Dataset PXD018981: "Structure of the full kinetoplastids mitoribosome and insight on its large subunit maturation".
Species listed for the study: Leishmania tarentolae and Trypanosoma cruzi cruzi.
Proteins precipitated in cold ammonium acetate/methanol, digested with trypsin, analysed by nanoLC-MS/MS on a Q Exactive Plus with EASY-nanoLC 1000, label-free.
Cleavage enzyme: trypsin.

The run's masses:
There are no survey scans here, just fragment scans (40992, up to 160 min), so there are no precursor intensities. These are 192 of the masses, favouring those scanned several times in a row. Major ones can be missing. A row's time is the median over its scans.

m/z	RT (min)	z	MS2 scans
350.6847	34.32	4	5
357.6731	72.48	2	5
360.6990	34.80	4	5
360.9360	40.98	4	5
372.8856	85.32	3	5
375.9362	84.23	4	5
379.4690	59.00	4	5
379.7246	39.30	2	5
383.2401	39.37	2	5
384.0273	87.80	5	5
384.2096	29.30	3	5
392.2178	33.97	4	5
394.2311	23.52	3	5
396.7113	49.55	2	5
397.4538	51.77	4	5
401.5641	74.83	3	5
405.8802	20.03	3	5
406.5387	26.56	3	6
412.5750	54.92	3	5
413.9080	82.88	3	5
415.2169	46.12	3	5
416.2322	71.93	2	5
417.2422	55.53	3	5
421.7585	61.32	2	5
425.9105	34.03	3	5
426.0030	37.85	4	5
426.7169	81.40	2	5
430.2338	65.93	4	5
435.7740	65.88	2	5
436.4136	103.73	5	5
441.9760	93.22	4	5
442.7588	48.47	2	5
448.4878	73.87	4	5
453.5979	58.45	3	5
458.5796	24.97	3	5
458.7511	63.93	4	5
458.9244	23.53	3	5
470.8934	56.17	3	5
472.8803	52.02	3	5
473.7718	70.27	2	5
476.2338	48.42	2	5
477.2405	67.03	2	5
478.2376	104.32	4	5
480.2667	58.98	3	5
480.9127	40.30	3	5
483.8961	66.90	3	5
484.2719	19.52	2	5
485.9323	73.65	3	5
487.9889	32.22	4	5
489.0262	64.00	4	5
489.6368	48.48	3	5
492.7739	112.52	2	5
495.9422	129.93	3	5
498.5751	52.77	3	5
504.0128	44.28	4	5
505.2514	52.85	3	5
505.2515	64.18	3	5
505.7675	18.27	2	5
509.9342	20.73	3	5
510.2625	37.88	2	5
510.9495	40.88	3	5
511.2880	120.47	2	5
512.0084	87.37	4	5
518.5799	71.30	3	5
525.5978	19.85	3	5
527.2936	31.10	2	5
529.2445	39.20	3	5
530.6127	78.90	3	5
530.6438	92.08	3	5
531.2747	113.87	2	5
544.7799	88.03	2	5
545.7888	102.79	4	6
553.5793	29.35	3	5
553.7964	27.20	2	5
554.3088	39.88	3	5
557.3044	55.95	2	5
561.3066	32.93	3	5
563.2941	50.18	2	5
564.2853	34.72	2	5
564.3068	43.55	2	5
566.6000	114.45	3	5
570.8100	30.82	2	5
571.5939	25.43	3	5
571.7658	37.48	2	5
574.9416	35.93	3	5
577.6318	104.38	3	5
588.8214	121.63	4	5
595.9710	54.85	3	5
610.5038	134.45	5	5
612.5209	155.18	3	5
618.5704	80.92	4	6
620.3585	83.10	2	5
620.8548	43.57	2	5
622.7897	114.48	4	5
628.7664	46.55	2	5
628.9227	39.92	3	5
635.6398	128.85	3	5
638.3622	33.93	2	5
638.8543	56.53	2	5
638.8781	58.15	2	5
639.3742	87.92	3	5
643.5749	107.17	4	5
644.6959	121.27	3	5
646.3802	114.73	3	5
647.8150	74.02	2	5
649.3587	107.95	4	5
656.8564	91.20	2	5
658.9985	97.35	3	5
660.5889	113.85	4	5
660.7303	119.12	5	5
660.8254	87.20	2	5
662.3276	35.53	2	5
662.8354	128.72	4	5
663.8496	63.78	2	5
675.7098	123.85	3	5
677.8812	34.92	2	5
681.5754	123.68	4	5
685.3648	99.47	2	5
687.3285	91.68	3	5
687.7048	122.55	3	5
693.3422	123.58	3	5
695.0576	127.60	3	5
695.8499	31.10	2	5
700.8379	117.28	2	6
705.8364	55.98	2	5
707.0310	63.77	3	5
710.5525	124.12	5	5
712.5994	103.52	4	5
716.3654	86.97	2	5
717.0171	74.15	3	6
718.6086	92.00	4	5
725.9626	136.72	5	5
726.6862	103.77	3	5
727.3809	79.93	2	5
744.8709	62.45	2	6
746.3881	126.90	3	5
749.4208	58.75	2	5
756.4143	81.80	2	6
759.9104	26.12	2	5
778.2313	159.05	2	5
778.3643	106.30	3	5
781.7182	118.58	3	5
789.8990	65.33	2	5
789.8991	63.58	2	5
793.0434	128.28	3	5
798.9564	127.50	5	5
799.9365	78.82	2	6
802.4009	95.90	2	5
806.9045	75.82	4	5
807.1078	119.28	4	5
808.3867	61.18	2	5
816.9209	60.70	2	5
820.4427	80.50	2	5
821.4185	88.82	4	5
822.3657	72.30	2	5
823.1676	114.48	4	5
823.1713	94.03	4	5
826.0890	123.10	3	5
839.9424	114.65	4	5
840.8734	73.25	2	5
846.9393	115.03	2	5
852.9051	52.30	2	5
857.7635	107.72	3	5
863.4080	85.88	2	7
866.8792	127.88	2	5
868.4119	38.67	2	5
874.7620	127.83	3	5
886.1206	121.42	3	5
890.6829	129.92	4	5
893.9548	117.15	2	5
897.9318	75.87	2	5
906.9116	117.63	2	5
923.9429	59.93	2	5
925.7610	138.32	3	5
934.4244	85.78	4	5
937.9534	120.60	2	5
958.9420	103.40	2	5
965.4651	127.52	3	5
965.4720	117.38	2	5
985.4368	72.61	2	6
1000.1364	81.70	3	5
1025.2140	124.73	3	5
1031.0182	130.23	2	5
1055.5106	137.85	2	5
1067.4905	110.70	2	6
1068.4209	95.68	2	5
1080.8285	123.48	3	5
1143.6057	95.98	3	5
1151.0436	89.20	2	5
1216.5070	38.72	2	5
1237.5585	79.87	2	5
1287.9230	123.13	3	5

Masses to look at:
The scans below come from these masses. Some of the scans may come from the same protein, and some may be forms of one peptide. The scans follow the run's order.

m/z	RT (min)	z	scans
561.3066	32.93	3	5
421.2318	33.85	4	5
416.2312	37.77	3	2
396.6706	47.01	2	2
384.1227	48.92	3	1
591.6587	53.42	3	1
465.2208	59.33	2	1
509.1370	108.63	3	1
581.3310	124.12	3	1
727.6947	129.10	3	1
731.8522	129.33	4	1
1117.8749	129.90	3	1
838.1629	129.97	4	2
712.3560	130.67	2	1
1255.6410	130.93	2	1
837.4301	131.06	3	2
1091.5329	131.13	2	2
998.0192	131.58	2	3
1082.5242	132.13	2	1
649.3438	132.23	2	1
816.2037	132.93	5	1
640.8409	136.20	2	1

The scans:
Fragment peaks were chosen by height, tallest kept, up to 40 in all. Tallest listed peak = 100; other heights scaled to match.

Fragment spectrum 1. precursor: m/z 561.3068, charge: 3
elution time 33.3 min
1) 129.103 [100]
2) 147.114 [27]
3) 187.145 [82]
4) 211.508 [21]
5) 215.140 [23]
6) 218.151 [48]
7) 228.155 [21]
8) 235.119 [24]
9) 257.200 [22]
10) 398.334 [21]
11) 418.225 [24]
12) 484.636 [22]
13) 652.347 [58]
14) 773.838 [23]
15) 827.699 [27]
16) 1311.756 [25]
Peak labels: 129.10 y1-H2O, 147.11 y1, 187.15 a2, 215.14 b2, 218.15 y2, 235.12 int(PH), 257.20 int(KK), 418.23 y4, 652.35 y6
Best hit: TLKKGSQGMVPHAEAK, probability 0.90
Protein: AMP-dependent synthetase/ligase domain-containing protein (LtaPh_3006500, A0A640KM09)

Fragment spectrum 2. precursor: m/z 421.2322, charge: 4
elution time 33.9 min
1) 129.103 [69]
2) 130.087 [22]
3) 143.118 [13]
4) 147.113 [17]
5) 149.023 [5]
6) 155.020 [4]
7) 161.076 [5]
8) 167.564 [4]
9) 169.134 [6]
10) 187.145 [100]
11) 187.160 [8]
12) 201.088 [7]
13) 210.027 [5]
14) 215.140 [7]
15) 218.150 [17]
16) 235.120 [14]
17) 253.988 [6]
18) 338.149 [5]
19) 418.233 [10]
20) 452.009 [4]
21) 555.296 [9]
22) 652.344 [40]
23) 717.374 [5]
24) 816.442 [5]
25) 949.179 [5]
Same neutral mass as scan 1, at another charge. The peaks in common include scan 1's b2, y1, y2, y4 and y6.
Peak labels: 129.10 y1-H2O, 130.09 y1-NH3, 147.11 y1, 187.15 a2, 201.09 int(AE), 215.14 b2, 218.15 y2, 235.12 int(PH), 338.15 int(HAE), 418.23 y4, 555.30 y5, 652.34 y6
Best hit: TLKKGSQGMVPHAEAK, probability 0.90
Protein: AMP-dependent synthetase/ligase domain-containing protein (LtaPh_3006500, A0A640KM09)

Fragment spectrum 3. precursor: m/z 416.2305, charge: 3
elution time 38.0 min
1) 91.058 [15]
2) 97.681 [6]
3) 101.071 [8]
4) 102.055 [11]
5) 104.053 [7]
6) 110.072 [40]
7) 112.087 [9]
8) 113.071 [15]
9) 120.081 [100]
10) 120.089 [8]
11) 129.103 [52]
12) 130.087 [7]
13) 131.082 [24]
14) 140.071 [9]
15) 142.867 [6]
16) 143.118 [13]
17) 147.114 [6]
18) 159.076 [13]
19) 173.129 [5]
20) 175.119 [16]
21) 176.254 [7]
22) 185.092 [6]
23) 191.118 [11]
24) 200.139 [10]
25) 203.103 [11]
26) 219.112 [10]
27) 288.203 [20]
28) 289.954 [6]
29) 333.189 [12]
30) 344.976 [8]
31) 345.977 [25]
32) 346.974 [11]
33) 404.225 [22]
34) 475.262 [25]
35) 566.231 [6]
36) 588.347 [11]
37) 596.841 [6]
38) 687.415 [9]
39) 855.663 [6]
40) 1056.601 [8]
Peak labels: 112.09 imm(R-NH3), 131.08 a2, 159.08 b2, 175.12 y1, 333.19 y3, 404.23 y4, 475.26 y5, 588.35 y6, 687.42 y7
Best hit: GTSDAKVLAAGTR, probability 0.99
Protein: AMP-dependent synthetase/ligase domain-containing protein (LtaPh_3006500, A0A640KM09)

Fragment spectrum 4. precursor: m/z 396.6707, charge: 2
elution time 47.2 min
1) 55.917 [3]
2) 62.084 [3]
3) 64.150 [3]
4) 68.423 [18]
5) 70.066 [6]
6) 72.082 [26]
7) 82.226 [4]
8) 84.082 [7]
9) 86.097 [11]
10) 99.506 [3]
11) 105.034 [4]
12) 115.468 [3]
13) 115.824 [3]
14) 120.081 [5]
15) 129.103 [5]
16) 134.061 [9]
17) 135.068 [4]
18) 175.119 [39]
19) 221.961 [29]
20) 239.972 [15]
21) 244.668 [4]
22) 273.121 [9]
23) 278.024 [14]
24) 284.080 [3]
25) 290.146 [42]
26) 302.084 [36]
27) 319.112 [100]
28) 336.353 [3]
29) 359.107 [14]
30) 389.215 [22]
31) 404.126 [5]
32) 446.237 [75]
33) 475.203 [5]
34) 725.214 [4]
Peak labels: 72.08 imm(V), 175.12 y1, 273.12 y2-NH3, 290.15 y2, 319.11 a3, 389.22 y3, 404.13 b4, 446.24 y4
Best hit: DC[+57.0215]AGVDR, probability 0.90
Protein: adenylate cyclase (C3747_12g313, A0A2V2XEI8, Trypanosoma cruzi)

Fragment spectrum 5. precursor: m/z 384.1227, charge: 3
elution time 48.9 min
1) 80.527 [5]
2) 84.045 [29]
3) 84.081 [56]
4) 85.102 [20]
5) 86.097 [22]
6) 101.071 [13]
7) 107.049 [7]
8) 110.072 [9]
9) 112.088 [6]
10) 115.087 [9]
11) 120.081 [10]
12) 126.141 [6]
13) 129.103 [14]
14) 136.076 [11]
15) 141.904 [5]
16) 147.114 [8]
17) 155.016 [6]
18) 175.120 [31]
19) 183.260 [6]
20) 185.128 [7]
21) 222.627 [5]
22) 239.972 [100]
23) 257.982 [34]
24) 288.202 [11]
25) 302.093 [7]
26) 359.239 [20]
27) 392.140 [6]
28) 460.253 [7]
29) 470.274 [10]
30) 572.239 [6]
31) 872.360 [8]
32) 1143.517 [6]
Peak labels: -
Best hit: no peptide assigned

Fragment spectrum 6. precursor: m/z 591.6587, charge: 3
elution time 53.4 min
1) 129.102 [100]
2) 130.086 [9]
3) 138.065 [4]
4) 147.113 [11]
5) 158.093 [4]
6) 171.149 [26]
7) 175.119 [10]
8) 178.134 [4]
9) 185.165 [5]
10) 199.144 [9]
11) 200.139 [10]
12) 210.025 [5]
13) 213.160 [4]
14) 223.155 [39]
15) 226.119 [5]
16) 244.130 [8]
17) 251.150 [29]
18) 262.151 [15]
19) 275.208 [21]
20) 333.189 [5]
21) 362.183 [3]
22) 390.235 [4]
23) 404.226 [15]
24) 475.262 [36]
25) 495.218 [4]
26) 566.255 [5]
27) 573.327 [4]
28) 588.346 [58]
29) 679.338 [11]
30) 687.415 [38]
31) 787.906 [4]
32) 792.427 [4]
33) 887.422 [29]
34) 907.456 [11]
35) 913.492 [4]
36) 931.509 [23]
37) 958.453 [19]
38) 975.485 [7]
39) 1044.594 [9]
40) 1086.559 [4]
Compared with scan 3, the neutral mass is about 526.28 Da heavier. Shared peaks include that scan's y1, y3, y4, y5, y6 and y7.
Peak labels: 158.09 y1-NH3, 171.15 a2, 175.12 y1, 185.17 int(VL-CO), 199.14 b2, 200.14 int(AK), 213.16 int(VL), 333.19 y3, 404.23 y4, 475.26 y5, 588.35 y6, 687.42 y7, 887.42 b9, 958.45 b10, 1086.56 b11
Best hit: VVGDRGTSDAKVLAAGTR, probability 0.99
Protein: AMP-dependent synthetase/ligase domain-containing protein (LtaPh_3006500, A0A640KM09)
Likely co-fragmented peptide: HIEDAILDKK/2 at m/z 591.33, with 147.11 y1, 251.15 b2, 275.21 y2, 390.24 y3, 495.22 b4, 566.26 b5, 679.34 b6, 792.43 b7, 907.46 b8, 931.51 y8, 1044.59 y9

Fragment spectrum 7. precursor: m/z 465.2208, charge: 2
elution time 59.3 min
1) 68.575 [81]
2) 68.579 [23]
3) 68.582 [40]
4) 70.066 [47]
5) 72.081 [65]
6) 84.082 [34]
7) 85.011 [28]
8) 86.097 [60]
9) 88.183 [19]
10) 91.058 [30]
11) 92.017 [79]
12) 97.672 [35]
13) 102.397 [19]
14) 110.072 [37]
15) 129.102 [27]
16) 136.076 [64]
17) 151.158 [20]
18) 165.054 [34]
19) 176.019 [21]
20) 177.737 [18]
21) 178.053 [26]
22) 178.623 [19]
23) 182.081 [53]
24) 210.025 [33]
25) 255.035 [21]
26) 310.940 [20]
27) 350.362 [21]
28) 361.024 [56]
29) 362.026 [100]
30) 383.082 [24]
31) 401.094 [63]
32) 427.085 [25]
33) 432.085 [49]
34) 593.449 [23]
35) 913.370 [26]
Peak labels: -
Best hit: unknown

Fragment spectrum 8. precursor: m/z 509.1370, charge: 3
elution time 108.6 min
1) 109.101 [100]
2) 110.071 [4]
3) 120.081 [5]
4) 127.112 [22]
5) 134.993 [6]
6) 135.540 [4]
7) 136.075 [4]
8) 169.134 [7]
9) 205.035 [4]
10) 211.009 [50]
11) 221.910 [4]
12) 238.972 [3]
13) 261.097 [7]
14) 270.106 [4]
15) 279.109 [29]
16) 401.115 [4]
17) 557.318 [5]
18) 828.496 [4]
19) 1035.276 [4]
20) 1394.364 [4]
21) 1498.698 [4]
Peak labels: -
Best hit: no reliable match

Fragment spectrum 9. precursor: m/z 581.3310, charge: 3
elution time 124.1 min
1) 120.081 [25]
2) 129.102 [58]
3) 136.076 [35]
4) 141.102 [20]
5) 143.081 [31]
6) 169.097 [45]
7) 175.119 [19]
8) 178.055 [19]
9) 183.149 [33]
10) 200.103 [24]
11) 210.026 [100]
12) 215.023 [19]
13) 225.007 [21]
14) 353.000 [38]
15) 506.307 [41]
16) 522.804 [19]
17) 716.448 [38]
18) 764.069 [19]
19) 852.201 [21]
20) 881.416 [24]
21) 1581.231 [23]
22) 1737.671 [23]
Peak labels: 120.08 imm(F), 143.08 b2, 175.12 y1, 200.10 b3, 506.31 y4, 716.45 y6
Best hit: AAGVEMRPTLPIIFAR, probability 0.90
Protein: 60S acidic ribosomal protein P2, putative (LtaPh_0304000, A0A640K8C1)

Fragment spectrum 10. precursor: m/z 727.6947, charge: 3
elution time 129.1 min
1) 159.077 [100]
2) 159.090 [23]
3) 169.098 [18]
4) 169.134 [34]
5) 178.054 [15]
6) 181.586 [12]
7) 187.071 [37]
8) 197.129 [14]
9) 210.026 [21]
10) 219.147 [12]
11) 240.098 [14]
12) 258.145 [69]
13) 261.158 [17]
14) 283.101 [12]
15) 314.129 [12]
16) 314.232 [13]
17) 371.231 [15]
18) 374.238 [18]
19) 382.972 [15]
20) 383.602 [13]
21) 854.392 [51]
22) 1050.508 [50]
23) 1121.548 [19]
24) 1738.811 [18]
Peak labels: 159.08 b2, 169.10 int(AP), 169.13 int(PV-CO), 197.13 int(PV), 258.15 b3, 261.16 y2, 371.23 b4, 374.24 y3, 854.39 y7, 1050.51 y9, 1121.55 y10
Best hit: SAVIFENGIEAPVSDDYLNK, probability 0.90
Protein: AMP-dependent synthetase/ligase domain-containing protein (LtaPh_3006500, A0A640KM09)

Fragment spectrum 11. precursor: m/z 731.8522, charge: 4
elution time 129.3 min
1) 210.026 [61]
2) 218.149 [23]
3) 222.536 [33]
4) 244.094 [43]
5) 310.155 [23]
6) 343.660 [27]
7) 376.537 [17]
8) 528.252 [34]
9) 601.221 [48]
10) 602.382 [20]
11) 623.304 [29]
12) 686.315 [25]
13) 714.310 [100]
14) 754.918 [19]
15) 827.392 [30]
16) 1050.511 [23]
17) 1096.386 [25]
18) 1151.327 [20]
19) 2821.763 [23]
Peak labels: 218.15 y2, 310.16 b3, 601.22 b5, 602.38 y6, 686.32 a6, 714.31 b6, 827.39 b7
Best hit: TAHMC[+57.0215]ILADDC[+57.0215]EDEEYKKLVTALAK, probability 0.90
Protein: 40S ribosomal protein S12 (LtaPh_1304500, A0A640KB31)

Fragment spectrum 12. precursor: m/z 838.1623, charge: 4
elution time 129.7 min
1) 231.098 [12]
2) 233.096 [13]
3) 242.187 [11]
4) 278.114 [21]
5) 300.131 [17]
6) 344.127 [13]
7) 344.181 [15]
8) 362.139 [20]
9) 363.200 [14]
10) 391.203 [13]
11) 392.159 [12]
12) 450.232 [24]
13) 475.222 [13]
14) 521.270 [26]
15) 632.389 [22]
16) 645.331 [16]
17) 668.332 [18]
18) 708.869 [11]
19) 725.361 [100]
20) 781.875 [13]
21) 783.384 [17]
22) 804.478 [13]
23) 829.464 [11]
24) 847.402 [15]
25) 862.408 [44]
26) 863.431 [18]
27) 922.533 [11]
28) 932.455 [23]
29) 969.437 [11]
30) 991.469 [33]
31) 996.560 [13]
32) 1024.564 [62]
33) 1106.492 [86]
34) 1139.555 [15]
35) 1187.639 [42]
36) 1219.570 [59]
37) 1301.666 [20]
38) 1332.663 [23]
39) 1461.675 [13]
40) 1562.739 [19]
Peak labels: 231.10 int(TE), 233.10 int(MT), 242.19 b2, 278.11 int(YN), 300.13 int(NNA), 344.13 int(MTE-H2O), 344.18 int(TEL), 362.14 int(MTE), 363.20 y3, 392.16 int(YNN), 450.23 y4, 475.22 int(LMTE), 521.27 y5, 632.39 b6, 668.33 y6, 725.36 y7, 781.88 y14(2+), 804.48 b8, 847.40 y15(2+), 862.41 y8, 932.46 y17(2+), 991.47 y9, 996.56 a10, 1024.56 b10, 1106.49 y10, 1187.64 b11, 1219.57 y11, 1301.67 b12, 1332.66 y12, 1461.68 y13, 1562.74 y14
Best hit: LKGPHVTAGYYNNAGLMTELIDEHGFASTSR, probability 0.99
Protein: AMP-dependent synthetase/ligase domain-containing protein (LtaPh_3006500, A0A640KM09)

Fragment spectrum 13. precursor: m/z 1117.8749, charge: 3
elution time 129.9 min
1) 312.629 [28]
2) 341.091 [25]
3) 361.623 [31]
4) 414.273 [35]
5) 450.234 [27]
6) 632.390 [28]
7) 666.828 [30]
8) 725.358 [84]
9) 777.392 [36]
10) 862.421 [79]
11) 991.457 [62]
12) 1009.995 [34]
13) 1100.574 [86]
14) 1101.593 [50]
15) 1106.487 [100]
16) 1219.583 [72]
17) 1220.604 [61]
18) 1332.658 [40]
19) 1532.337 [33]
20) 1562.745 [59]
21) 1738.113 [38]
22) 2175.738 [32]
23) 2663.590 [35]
Peak labels: 450.23 y4, 632.39 b6, 666.83 y12(2+), 725.36 y7, 862.42 y8, 991.46 y9, 1010.00 b19(2+), 1106.49 y10, 1219.58 y11, 1332.66 y12, 1562.75 y14
Best hit: LKGPHVTAGYYN[+0.9840]NAGLMTELIDEHGFASTSR at M+1, probability 0.45; else LKGPHVTAGYYNN[+0.9840]AGLMTELIDEHGFASTSR at M+1, probability 0.45
Protein: AMP-dependent synthetase/ligase domain-containing protein (LtaPh_3006500, A0A640KM09)

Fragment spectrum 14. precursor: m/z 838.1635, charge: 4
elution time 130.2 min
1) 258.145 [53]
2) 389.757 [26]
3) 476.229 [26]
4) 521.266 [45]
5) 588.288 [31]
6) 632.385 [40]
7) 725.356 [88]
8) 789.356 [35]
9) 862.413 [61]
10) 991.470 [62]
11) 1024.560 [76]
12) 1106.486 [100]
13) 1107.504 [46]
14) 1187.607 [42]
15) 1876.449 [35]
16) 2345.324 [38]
The same precursor as scan 12. Recurring here: scan 12's b6, b10, y5, y7, y8 and y10.
Peak labels: 521.27 y5, 632.39 b6, 725.36 y7, 862.41 y8, 1024.56 b10, 1106.49 y10, 1187.61 b11
Best hit: LKGPHVTAGYYNNAGLMTELIDEHGFASTSR, probability 0.90
Protein: AMP-dependent synthetase/ligase domain-containing protein (LtaPh_3006500, A0A640KM09)

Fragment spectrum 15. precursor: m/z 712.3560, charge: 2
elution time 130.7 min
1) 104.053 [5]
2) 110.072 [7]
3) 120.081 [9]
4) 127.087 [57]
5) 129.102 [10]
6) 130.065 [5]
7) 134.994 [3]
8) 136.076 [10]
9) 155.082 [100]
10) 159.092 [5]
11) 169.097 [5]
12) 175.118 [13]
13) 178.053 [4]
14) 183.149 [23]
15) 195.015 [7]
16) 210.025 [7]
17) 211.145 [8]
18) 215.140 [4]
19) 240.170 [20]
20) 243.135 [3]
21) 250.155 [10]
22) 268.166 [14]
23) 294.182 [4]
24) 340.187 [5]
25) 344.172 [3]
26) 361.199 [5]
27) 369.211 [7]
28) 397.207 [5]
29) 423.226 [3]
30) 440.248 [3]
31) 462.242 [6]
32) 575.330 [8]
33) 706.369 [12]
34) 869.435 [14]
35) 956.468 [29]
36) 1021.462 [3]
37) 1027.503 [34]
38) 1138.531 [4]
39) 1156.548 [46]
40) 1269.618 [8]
Peak labels: 104.05 imm(M), 127.09 a2, 136.08 imm(Y), 155.08 b2, 159.09 imm(W), 175.12 y1, 183.15 int(PI-CO), 211.15 int(PI), 215.14 int(LT), 240.17 a3, 243.14 int(IE), 250.16 b3-H2O, 268.17 b3, 340.19 int(PIE), 344.17 y2-NH3, 361.20 y2, 369.21 a4, 397.21 b4, 462.24 y3, 575.33 y4, 706.37 y5, 869.44 y6, 956.47 y7, 1027.50 y8, 1138.53 y9-H2O, 1156.55 y9, 1269.62 y10
Best hit: GPIEASYMLTWR, probability 0.98
Protein: AMP-dependent synthetase/ligase domain-containing protein (LtaPh_3006500, A0A640KM09)

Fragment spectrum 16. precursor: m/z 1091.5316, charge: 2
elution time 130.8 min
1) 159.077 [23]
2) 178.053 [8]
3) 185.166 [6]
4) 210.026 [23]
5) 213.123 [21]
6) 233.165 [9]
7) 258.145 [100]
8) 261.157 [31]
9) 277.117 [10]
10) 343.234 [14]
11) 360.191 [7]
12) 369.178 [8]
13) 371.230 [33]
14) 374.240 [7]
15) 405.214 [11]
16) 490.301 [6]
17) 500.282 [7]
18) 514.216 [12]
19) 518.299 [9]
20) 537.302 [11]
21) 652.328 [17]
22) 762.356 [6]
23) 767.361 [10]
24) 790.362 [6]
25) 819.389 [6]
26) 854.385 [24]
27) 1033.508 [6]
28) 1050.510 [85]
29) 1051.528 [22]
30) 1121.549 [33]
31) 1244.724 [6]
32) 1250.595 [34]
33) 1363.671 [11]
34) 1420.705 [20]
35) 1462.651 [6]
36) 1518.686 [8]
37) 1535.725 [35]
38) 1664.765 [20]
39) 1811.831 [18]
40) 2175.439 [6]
Against scan 10, the neutral mass is about 0.99 Da heavier. The peaks in common include scan 10's b2, b3, b4, y2, y3, y7, y9 and y10.
Peak labels: 159.08 b2, 258.15 b3, 261.16 y2, 277.12 int(FE), 343.23 a4, 371.23 b4, 374.24 y3, 490.30 a5, 500.28 b5-H2O, 514.22 int(PVSDD), 518.30 b5, 537.30 y4, 652.33 y5, 762.36 b7, 767.36 y6, 819.39 b8, 854.39 y7, 1050.51 y9, 1121.55 y10, 1250.60 y11, 1363.67 y12, 1420.71 y13, 1518.69 y14-NH3, 1535.73 y14, 1664.77 y15, 1811.83 y16
Best hit: SAVIFEN[+0.9840]GIEAPVSDDYLNK, probability 0.99
Protein: AMP-dependent synthetase/ligase domain-containing protein (LtaPh_3006500, A0A640KM09)

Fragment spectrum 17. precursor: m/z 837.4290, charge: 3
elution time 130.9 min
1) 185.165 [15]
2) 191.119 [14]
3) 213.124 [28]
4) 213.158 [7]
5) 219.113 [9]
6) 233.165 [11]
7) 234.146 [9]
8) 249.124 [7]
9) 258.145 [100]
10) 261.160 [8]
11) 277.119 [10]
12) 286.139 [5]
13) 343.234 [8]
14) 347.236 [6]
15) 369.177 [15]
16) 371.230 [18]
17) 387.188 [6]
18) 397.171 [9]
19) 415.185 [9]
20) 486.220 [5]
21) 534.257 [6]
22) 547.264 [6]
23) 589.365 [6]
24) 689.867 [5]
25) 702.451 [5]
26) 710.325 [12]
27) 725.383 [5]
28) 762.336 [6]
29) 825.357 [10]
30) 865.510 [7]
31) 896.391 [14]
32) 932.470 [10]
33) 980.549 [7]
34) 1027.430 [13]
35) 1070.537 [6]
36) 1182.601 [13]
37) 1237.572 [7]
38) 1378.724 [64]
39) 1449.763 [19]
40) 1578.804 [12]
Relative to scan 16, this peptide measures about 328.22 Da heavier. The peaks in common include that scan's b3 and b4. Moved by the same mass: that scan's y2 to 589.37 (y5 here), y3 to 702.45 (y6 here), y4 to 865.51 (y7 here), y5 to 980.55 (y8 here), y7 to 1182.60 (y10 here).
Peak labels: 233.17 int(IF-CO), 234.15 y2, 249.12 int(FE-CO), 258.15 b3, 261.16 int(IF), 277.12 int(FE), 286.14 int(N[+0.9840]GI), 343.23 a4, 371.23 b4, 415.19 int(EN[+0.9840]GI), 589.37 y5, 689.87 y12(2+), 702.45 y6, 725.38 y13(2+), 865.51 y7, 932.47 b9, 980.55 y8, 1070.54 y19(2+), 1182.60 y10, 1378.72 y12, 1449.76 y13, 1578.80 y14
Best hit: SAVIFEN[+0.9840]GIEAPVSDDYLNKLSK, probability 0.90
Protein: AMP-dependent synthetase/ligase domain-containing protein (LtaPh_3006500, A0A640KM09)

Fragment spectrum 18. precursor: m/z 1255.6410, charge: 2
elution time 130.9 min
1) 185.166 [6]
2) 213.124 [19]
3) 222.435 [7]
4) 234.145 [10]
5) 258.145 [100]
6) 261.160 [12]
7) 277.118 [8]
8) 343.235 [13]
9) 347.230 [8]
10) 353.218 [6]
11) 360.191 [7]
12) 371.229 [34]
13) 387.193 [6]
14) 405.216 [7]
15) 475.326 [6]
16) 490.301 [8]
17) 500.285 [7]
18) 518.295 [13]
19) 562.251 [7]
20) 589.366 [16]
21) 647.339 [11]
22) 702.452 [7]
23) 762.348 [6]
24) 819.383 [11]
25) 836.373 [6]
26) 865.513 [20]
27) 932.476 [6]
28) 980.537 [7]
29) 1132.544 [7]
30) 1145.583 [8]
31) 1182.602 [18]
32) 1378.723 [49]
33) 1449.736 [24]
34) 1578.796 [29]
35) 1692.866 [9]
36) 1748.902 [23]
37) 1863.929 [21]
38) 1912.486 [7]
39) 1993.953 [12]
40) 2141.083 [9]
Same neutral mass as scan 17, in a different charge state and at about the same time. The peaks in common include that scan's y2, y5, y6, y7, y8, y10, y12 and y14.
Peak labels: 234.15 y2, 258.15 b3, 261.16 int(IF), 277.12 int(FE), 343.24 a4, 347.23 y3, 353.22 b4-H2O, 371.23 b4, 475.33 y4, 490.30 a5, 500.29 b5-H2O, 518.30 b5, 589.37 y5, 647.34 b6, 702.45 y6, 819.38 b8, 865.51 y7, 932.48 b9, 980.54 y8, 1132.54 b11, 1182.60 y10, 1378.72 y12, 1578.80 y14, 1748.90 y16, 1863.93 y17
Best hit: SAVIFEN[+0.9840]GIEAPVSDDYLNKLSK, probability 0.99
Protein: AMP-dependent synthetase/ligase domain-containing protein (LtaPh_3006500, A0A640KM09)

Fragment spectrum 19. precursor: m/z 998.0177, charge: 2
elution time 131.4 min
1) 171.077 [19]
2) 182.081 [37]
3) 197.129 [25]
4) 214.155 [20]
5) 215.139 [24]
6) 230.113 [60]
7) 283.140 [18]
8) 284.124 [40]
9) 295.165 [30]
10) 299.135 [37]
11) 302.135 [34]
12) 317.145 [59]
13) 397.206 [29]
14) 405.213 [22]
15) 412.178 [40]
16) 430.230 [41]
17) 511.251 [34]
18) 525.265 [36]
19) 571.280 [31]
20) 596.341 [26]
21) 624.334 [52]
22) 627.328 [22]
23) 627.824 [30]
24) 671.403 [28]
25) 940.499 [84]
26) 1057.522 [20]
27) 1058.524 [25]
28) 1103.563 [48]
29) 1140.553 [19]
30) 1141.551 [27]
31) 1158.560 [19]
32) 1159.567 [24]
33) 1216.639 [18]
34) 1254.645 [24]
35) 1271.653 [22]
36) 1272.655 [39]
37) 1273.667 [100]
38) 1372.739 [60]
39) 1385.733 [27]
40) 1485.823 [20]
Peak labels: 182.08 y1, 284.12 b3-H2O, 295.17 y2, 299.14 int(STQ-H2O), 302.14 b3, 317.15 int(STQ), 397.21 b4-H2O, 405.21 y3-H2O, 430.23 int(LSTQ), 571.28 b11-NH3(2+), 627.33 b12-H2O(2+), 627.82 b12-H2O(2+) M+1, 1057.52 b10, 1058.52 b10 M+1, 1140.55 b11-H2O, 1141.55 b11-NH3, 1158.56 b11, 1159.57 b11 M+1, 1271.65 b12
Best hit: EATIDGKDNITLLSTQIY, probability 0.90
Protein: AMP-dependent synthetase/ligase domain-containing protein (LtaPh_3006500, A0A640KM09)

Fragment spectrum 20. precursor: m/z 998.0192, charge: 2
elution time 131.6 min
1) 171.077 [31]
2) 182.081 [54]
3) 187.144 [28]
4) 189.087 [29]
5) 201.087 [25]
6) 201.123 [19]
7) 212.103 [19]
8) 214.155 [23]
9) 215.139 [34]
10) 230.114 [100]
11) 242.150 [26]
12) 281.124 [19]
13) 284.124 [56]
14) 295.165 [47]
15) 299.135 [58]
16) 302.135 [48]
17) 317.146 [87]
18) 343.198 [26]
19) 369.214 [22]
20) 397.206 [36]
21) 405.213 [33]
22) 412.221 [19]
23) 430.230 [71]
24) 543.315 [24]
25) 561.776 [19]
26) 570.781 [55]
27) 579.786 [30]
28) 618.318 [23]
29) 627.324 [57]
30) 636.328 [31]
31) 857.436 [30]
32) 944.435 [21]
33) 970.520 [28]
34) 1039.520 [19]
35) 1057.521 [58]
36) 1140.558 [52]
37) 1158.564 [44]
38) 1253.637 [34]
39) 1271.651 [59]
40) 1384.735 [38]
Same precursor as scan 19 and at about the same time. Recurring here: scan 19's b3, b10, b11, b12, y1 and y2.
Peak labels: 171.08 int(ST-H2O), 182.08 y1, 187.14 int(TI-CO), 189.09 int(ST), 201.09 b2, 201.12 int(LS), 212.10 int(TQ-H2O), 214.16 int(QI-CO), 215.14 int(TI), 230.11 int(TQ), 242.15 int(QI), 284.12 b3-H2O, 295.17 y2, 299.14 int(STQ-H2O), 302.14 b3, 317.15 int(STQ), 343.20 int(TQI), 397.21 b4-H2O, 405.21 y3-H2O, 430.23 int(LSTQ), 570.78 b11-H2O(2+), 579.79 b11(2+), 627.32 b12-H2O(2+), 636.33 b12(2+), 944.44 b9, 1057.52 b10, 1140.56 b11-H2O, 1158.56 b11, 1253.64 b12-H2O, 1271.65 b12, 1384.74 b13
Best hit: EATIDGKDNITLLSTQIY, probability 0.99
Protein: AMP-dependent synthetase/ligase domain-containing protein (LtaPh_3006500, A0A640KM09)

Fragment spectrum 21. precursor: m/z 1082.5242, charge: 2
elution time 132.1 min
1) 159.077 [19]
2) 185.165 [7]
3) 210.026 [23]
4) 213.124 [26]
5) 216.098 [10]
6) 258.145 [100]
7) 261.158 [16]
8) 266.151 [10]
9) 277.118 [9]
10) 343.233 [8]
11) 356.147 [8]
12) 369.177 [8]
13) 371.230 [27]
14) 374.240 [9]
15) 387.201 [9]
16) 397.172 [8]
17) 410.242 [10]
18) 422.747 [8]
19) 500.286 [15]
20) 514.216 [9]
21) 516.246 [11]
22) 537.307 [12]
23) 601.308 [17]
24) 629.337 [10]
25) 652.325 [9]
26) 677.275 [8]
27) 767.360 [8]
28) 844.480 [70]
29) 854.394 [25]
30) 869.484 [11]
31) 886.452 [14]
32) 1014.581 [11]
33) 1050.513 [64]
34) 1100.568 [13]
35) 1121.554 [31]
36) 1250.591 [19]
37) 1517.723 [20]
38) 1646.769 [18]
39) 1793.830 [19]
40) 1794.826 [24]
Against scan 10, this peptide measures about 17.03 Da lighter. Recurring here: scan 10's b2, b3, b4, y2, y3, y7, y9 and y10.
Peak labels: 159.08 b2, 258.15 b3, 261.16 y2, 277.12 int(FE), 343.23 a4, 371.23 b4, 374.24 y3, 397.17 int(EN[-17.0265]GI), 500.29 b5-H2O, 514.22 int(PVSDD), 537.31 y4, 629.34 b6-H2O, 652.33 y5, 767.36 y6, 854.39 y7, 1050.51 y9, 1121.55 y10, 1250.59 y11, 1517.72 y14, 1646.77 y15, 1793.83 y16, 1794.83 y16 M+1
Best hit: SAVIFEN[-17.0265]GIEAPVSDDYLNK, probability 0.70
Protein: AMP-dependent synthetase/ligase domain-containing protein (LtaPh_3006500, A0A640KM09), if the peptide is right

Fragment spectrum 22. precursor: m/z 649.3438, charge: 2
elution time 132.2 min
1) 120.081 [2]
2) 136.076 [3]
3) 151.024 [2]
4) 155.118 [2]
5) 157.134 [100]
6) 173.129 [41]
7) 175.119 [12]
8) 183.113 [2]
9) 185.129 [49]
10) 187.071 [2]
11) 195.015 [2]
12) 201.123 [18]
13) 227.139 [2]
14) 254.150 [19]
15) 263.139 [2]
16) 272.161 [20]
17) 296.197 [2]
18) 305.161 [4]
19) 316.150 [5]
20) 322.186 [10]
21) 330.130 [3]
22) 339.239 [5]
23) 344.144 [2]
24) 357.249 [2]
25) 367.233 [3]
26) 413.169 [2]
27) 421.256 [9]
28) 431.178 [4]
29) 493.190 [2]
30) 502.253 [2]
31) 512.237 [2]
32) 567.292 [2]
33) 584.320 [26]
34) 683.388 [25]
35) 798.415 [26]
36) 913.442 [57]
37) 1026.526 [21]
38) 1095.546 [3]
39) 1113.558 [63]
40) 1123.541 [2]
Peak labels: 120.08 imm(F), 136.08 imm(Y), 157.13 a2, 173.13 int(LS-CO), 175.12 y1, 183.11 int(LS-H2O), 185.13 b2, 201.12 int(LS), 254.15 b3-H2O, 263.14 int(VY), 272.16 b3, 305.16 y2-NH3, 316.15 int(SLD), 322.19 y2, 330.13 int(DDV), 344.14 int(LDD), 367.23 b4-H2O, 421.26 y3, 431.18 int(SLDD), 493.19 int(DDVY), 567.29 y4-NH3, 584.32 y4, 683.39 y5, 798.42 y6, 913.44 y7, 1026.53 y8, 1095.55 y9-H2O, 1113.56 y9
Best hit: ALSLDDVYVFR, probability 0.99
Protein: AMP-dependent synthetase/ligase domain-containing protein (LtaPh_3006500, A0A640KM09)

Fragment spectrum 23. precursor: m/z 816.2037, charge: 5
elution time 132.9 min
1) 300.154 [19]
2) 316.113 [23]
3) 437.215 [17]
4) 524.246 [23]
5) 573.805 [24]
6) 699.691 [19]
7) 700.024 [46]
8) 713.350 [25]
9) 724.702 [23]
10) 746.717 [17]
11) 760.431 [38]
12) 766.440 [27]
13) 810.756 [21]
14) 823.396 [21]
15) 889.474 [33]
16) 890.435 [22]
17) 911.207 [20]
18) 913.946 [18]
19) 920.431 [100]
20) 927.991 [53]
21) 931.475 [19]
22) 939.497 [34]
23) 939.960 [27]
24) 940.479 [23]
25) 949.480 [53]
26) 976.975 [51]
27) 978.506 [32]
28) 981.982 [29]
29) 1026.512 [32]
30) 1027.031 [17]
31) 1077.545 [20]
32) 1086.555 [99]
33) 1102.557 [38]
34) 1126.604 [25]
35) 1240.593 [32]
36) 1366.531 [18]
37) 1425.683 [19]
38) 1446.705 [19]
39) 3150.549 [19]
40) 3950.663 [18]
Peak labels: -
Best hit: none found

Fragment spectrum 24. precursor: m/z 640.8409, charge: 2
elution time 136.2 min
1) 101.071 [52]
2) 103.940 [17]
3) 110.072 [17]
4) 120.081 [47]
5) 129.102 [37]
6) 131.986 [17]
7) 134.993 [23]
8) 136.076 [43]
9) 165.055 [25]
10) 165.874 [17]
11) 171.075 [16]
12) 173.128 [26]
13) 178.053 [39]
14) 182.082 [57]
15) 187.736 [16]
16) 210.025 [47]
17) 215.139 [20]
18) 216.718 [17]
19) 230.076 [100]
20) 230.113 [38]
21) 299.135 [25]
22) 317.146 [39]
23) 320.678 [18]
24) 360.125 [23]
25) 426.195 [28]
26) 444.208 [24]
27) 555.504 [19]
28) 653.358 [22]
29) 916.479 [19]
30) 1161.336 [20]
Relative to scan 20, the neutral mass is about 714.36 Da lighter. Recurring here: scan 20's y1. Moved by the same mass: that scan's b9 to 230.08 (b2 here), b11 to 444.21 (b4 here).
Peak labels: 101.07 imm(Q), 136.08 imm(Y), 182.08 y1, 230.08 b2, 299.14 int(STQ-H2O), 317.15 int(STQ), 426.20 b4-H2O, 444.21 b4, 653.36 b6-NH3
Best hit: DNITLLSTQIY, probability 0.90
Protein: AMP-dependent synthetase/ligase domain-containing protein (LtaPh_3006500, A0A640KM09)

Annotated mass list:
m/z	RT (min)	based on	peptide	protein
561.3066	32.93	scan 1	TLKKGSQGMVPHAEAK	AMP-dependent synthetase/ligase domain-containing protein (A0A640KM09)
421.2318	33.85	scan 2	TLKKGSQGMVPHAEAK	AMP-dependent synthetase/ligase domain-containing protein (A0A640KM09)
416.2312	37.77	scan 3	GTSDAKVLAAGTR	AMP-dependent synthetase/ligase domain-containing protein (A0A640KM09)
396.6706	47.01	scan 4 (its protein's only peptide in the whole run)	DC[+57.0215]AGVDR	adenylate cyclase (A0A2V2XEI8) (rests on one peptide)
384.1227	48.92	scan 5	unknown	-
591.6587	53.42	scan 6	VVGDRGTSDAKVLAAGTR	AMP-dependent synthetase/ligase domain-containing protein (A0A640KM09)
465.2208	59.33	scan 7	unknown	-
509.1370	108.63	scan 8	unknown	-
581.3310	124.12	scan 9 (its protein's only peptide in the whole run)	AAGVEMRPTLPIIFAR	60S acidic ribosomal protein P2, putative (A0A640K8C1) (rests on one peptide)
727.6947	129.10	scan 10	SAVIFENGIEAPVSDDYLNK	AMP-dependent synthetase/ligase domain-containing protein (A0A640KM09)
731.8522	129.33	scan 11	TAHMC[+57.0215]ILADDC[+57.0215]EDEEYKKLVTALAK	40S ribosomal protein S12 (A0A640KB31)
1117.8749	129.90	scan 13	LKGPHVTAGYYN[+0.9840]NAGLMTELIDEHGFASTSR at M+1 (uncertain)	AMP-dependent synthetase/ligase domain-containing protein (A0A640KM09)
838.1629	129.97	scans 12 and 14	LKGPHVTAGYYNNAGLMTELIDEHGFASTSR	AMP-dependent synthetase/ligase domain-containing protein (A0A640KM09)
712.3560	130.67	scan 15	GPIEASYMLTWR	AMP-dependent synthetase/ligase domain-containing protein (A0A640KM09)
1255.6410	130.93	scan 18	SAVIFEN[+0.9840]GIEAPVSDDYLNKLSK	AMP-dependent synthetase/ligase domain-containing protein (A0A640KM09)
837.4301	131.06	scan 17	SAVIFEN[+0.9840]GIEAPVSDDYLNKLSK	AMP-dependent synthetase/ligase domain-containing protein (A0A640KM09)
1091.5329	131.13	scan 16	SAVIFEN[+0.9840]GIEAPVSDDYLNK	AMP-dependent synthetase/ligase domain-containing protein (A0A640KM09)
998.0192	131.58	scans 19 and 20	EATIDGKDNITLLSTQIY	AMP-dependent synthetase/ligase domain-containing protein (A0A640KM09)
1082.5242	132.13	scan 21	SAVIFEN[-17.0265]GIEAPVSDDYLNK (uncertain)	AMP-dependent synthetase/ligase domain-containing protein (A0A640KM09), if the peptide is right
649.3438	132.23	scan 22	ALSLDDVYVFR	AMP-dependent synthetase/ligase domain-containing protein (A0A640KM09)
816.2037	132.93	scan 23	unknown	-
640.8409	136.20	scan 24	DNITLLSTQIY	AMP-dependent synthetase/ligase domain-containing protein (A0A640KM09)

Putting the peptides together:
- Scans 1, 2, 3, 6, 10, 12, 13, 14, 15, 16, 17, 18, 19, 20, 22 and 24: 10 peptides of AMP-dependent synthetase/ligase domain-containing protein (LtaPh_3006500, A0A640KM09). These scans cover residues 394-473 and 478-526 of its 526 residues. Scan 21 may belong here too.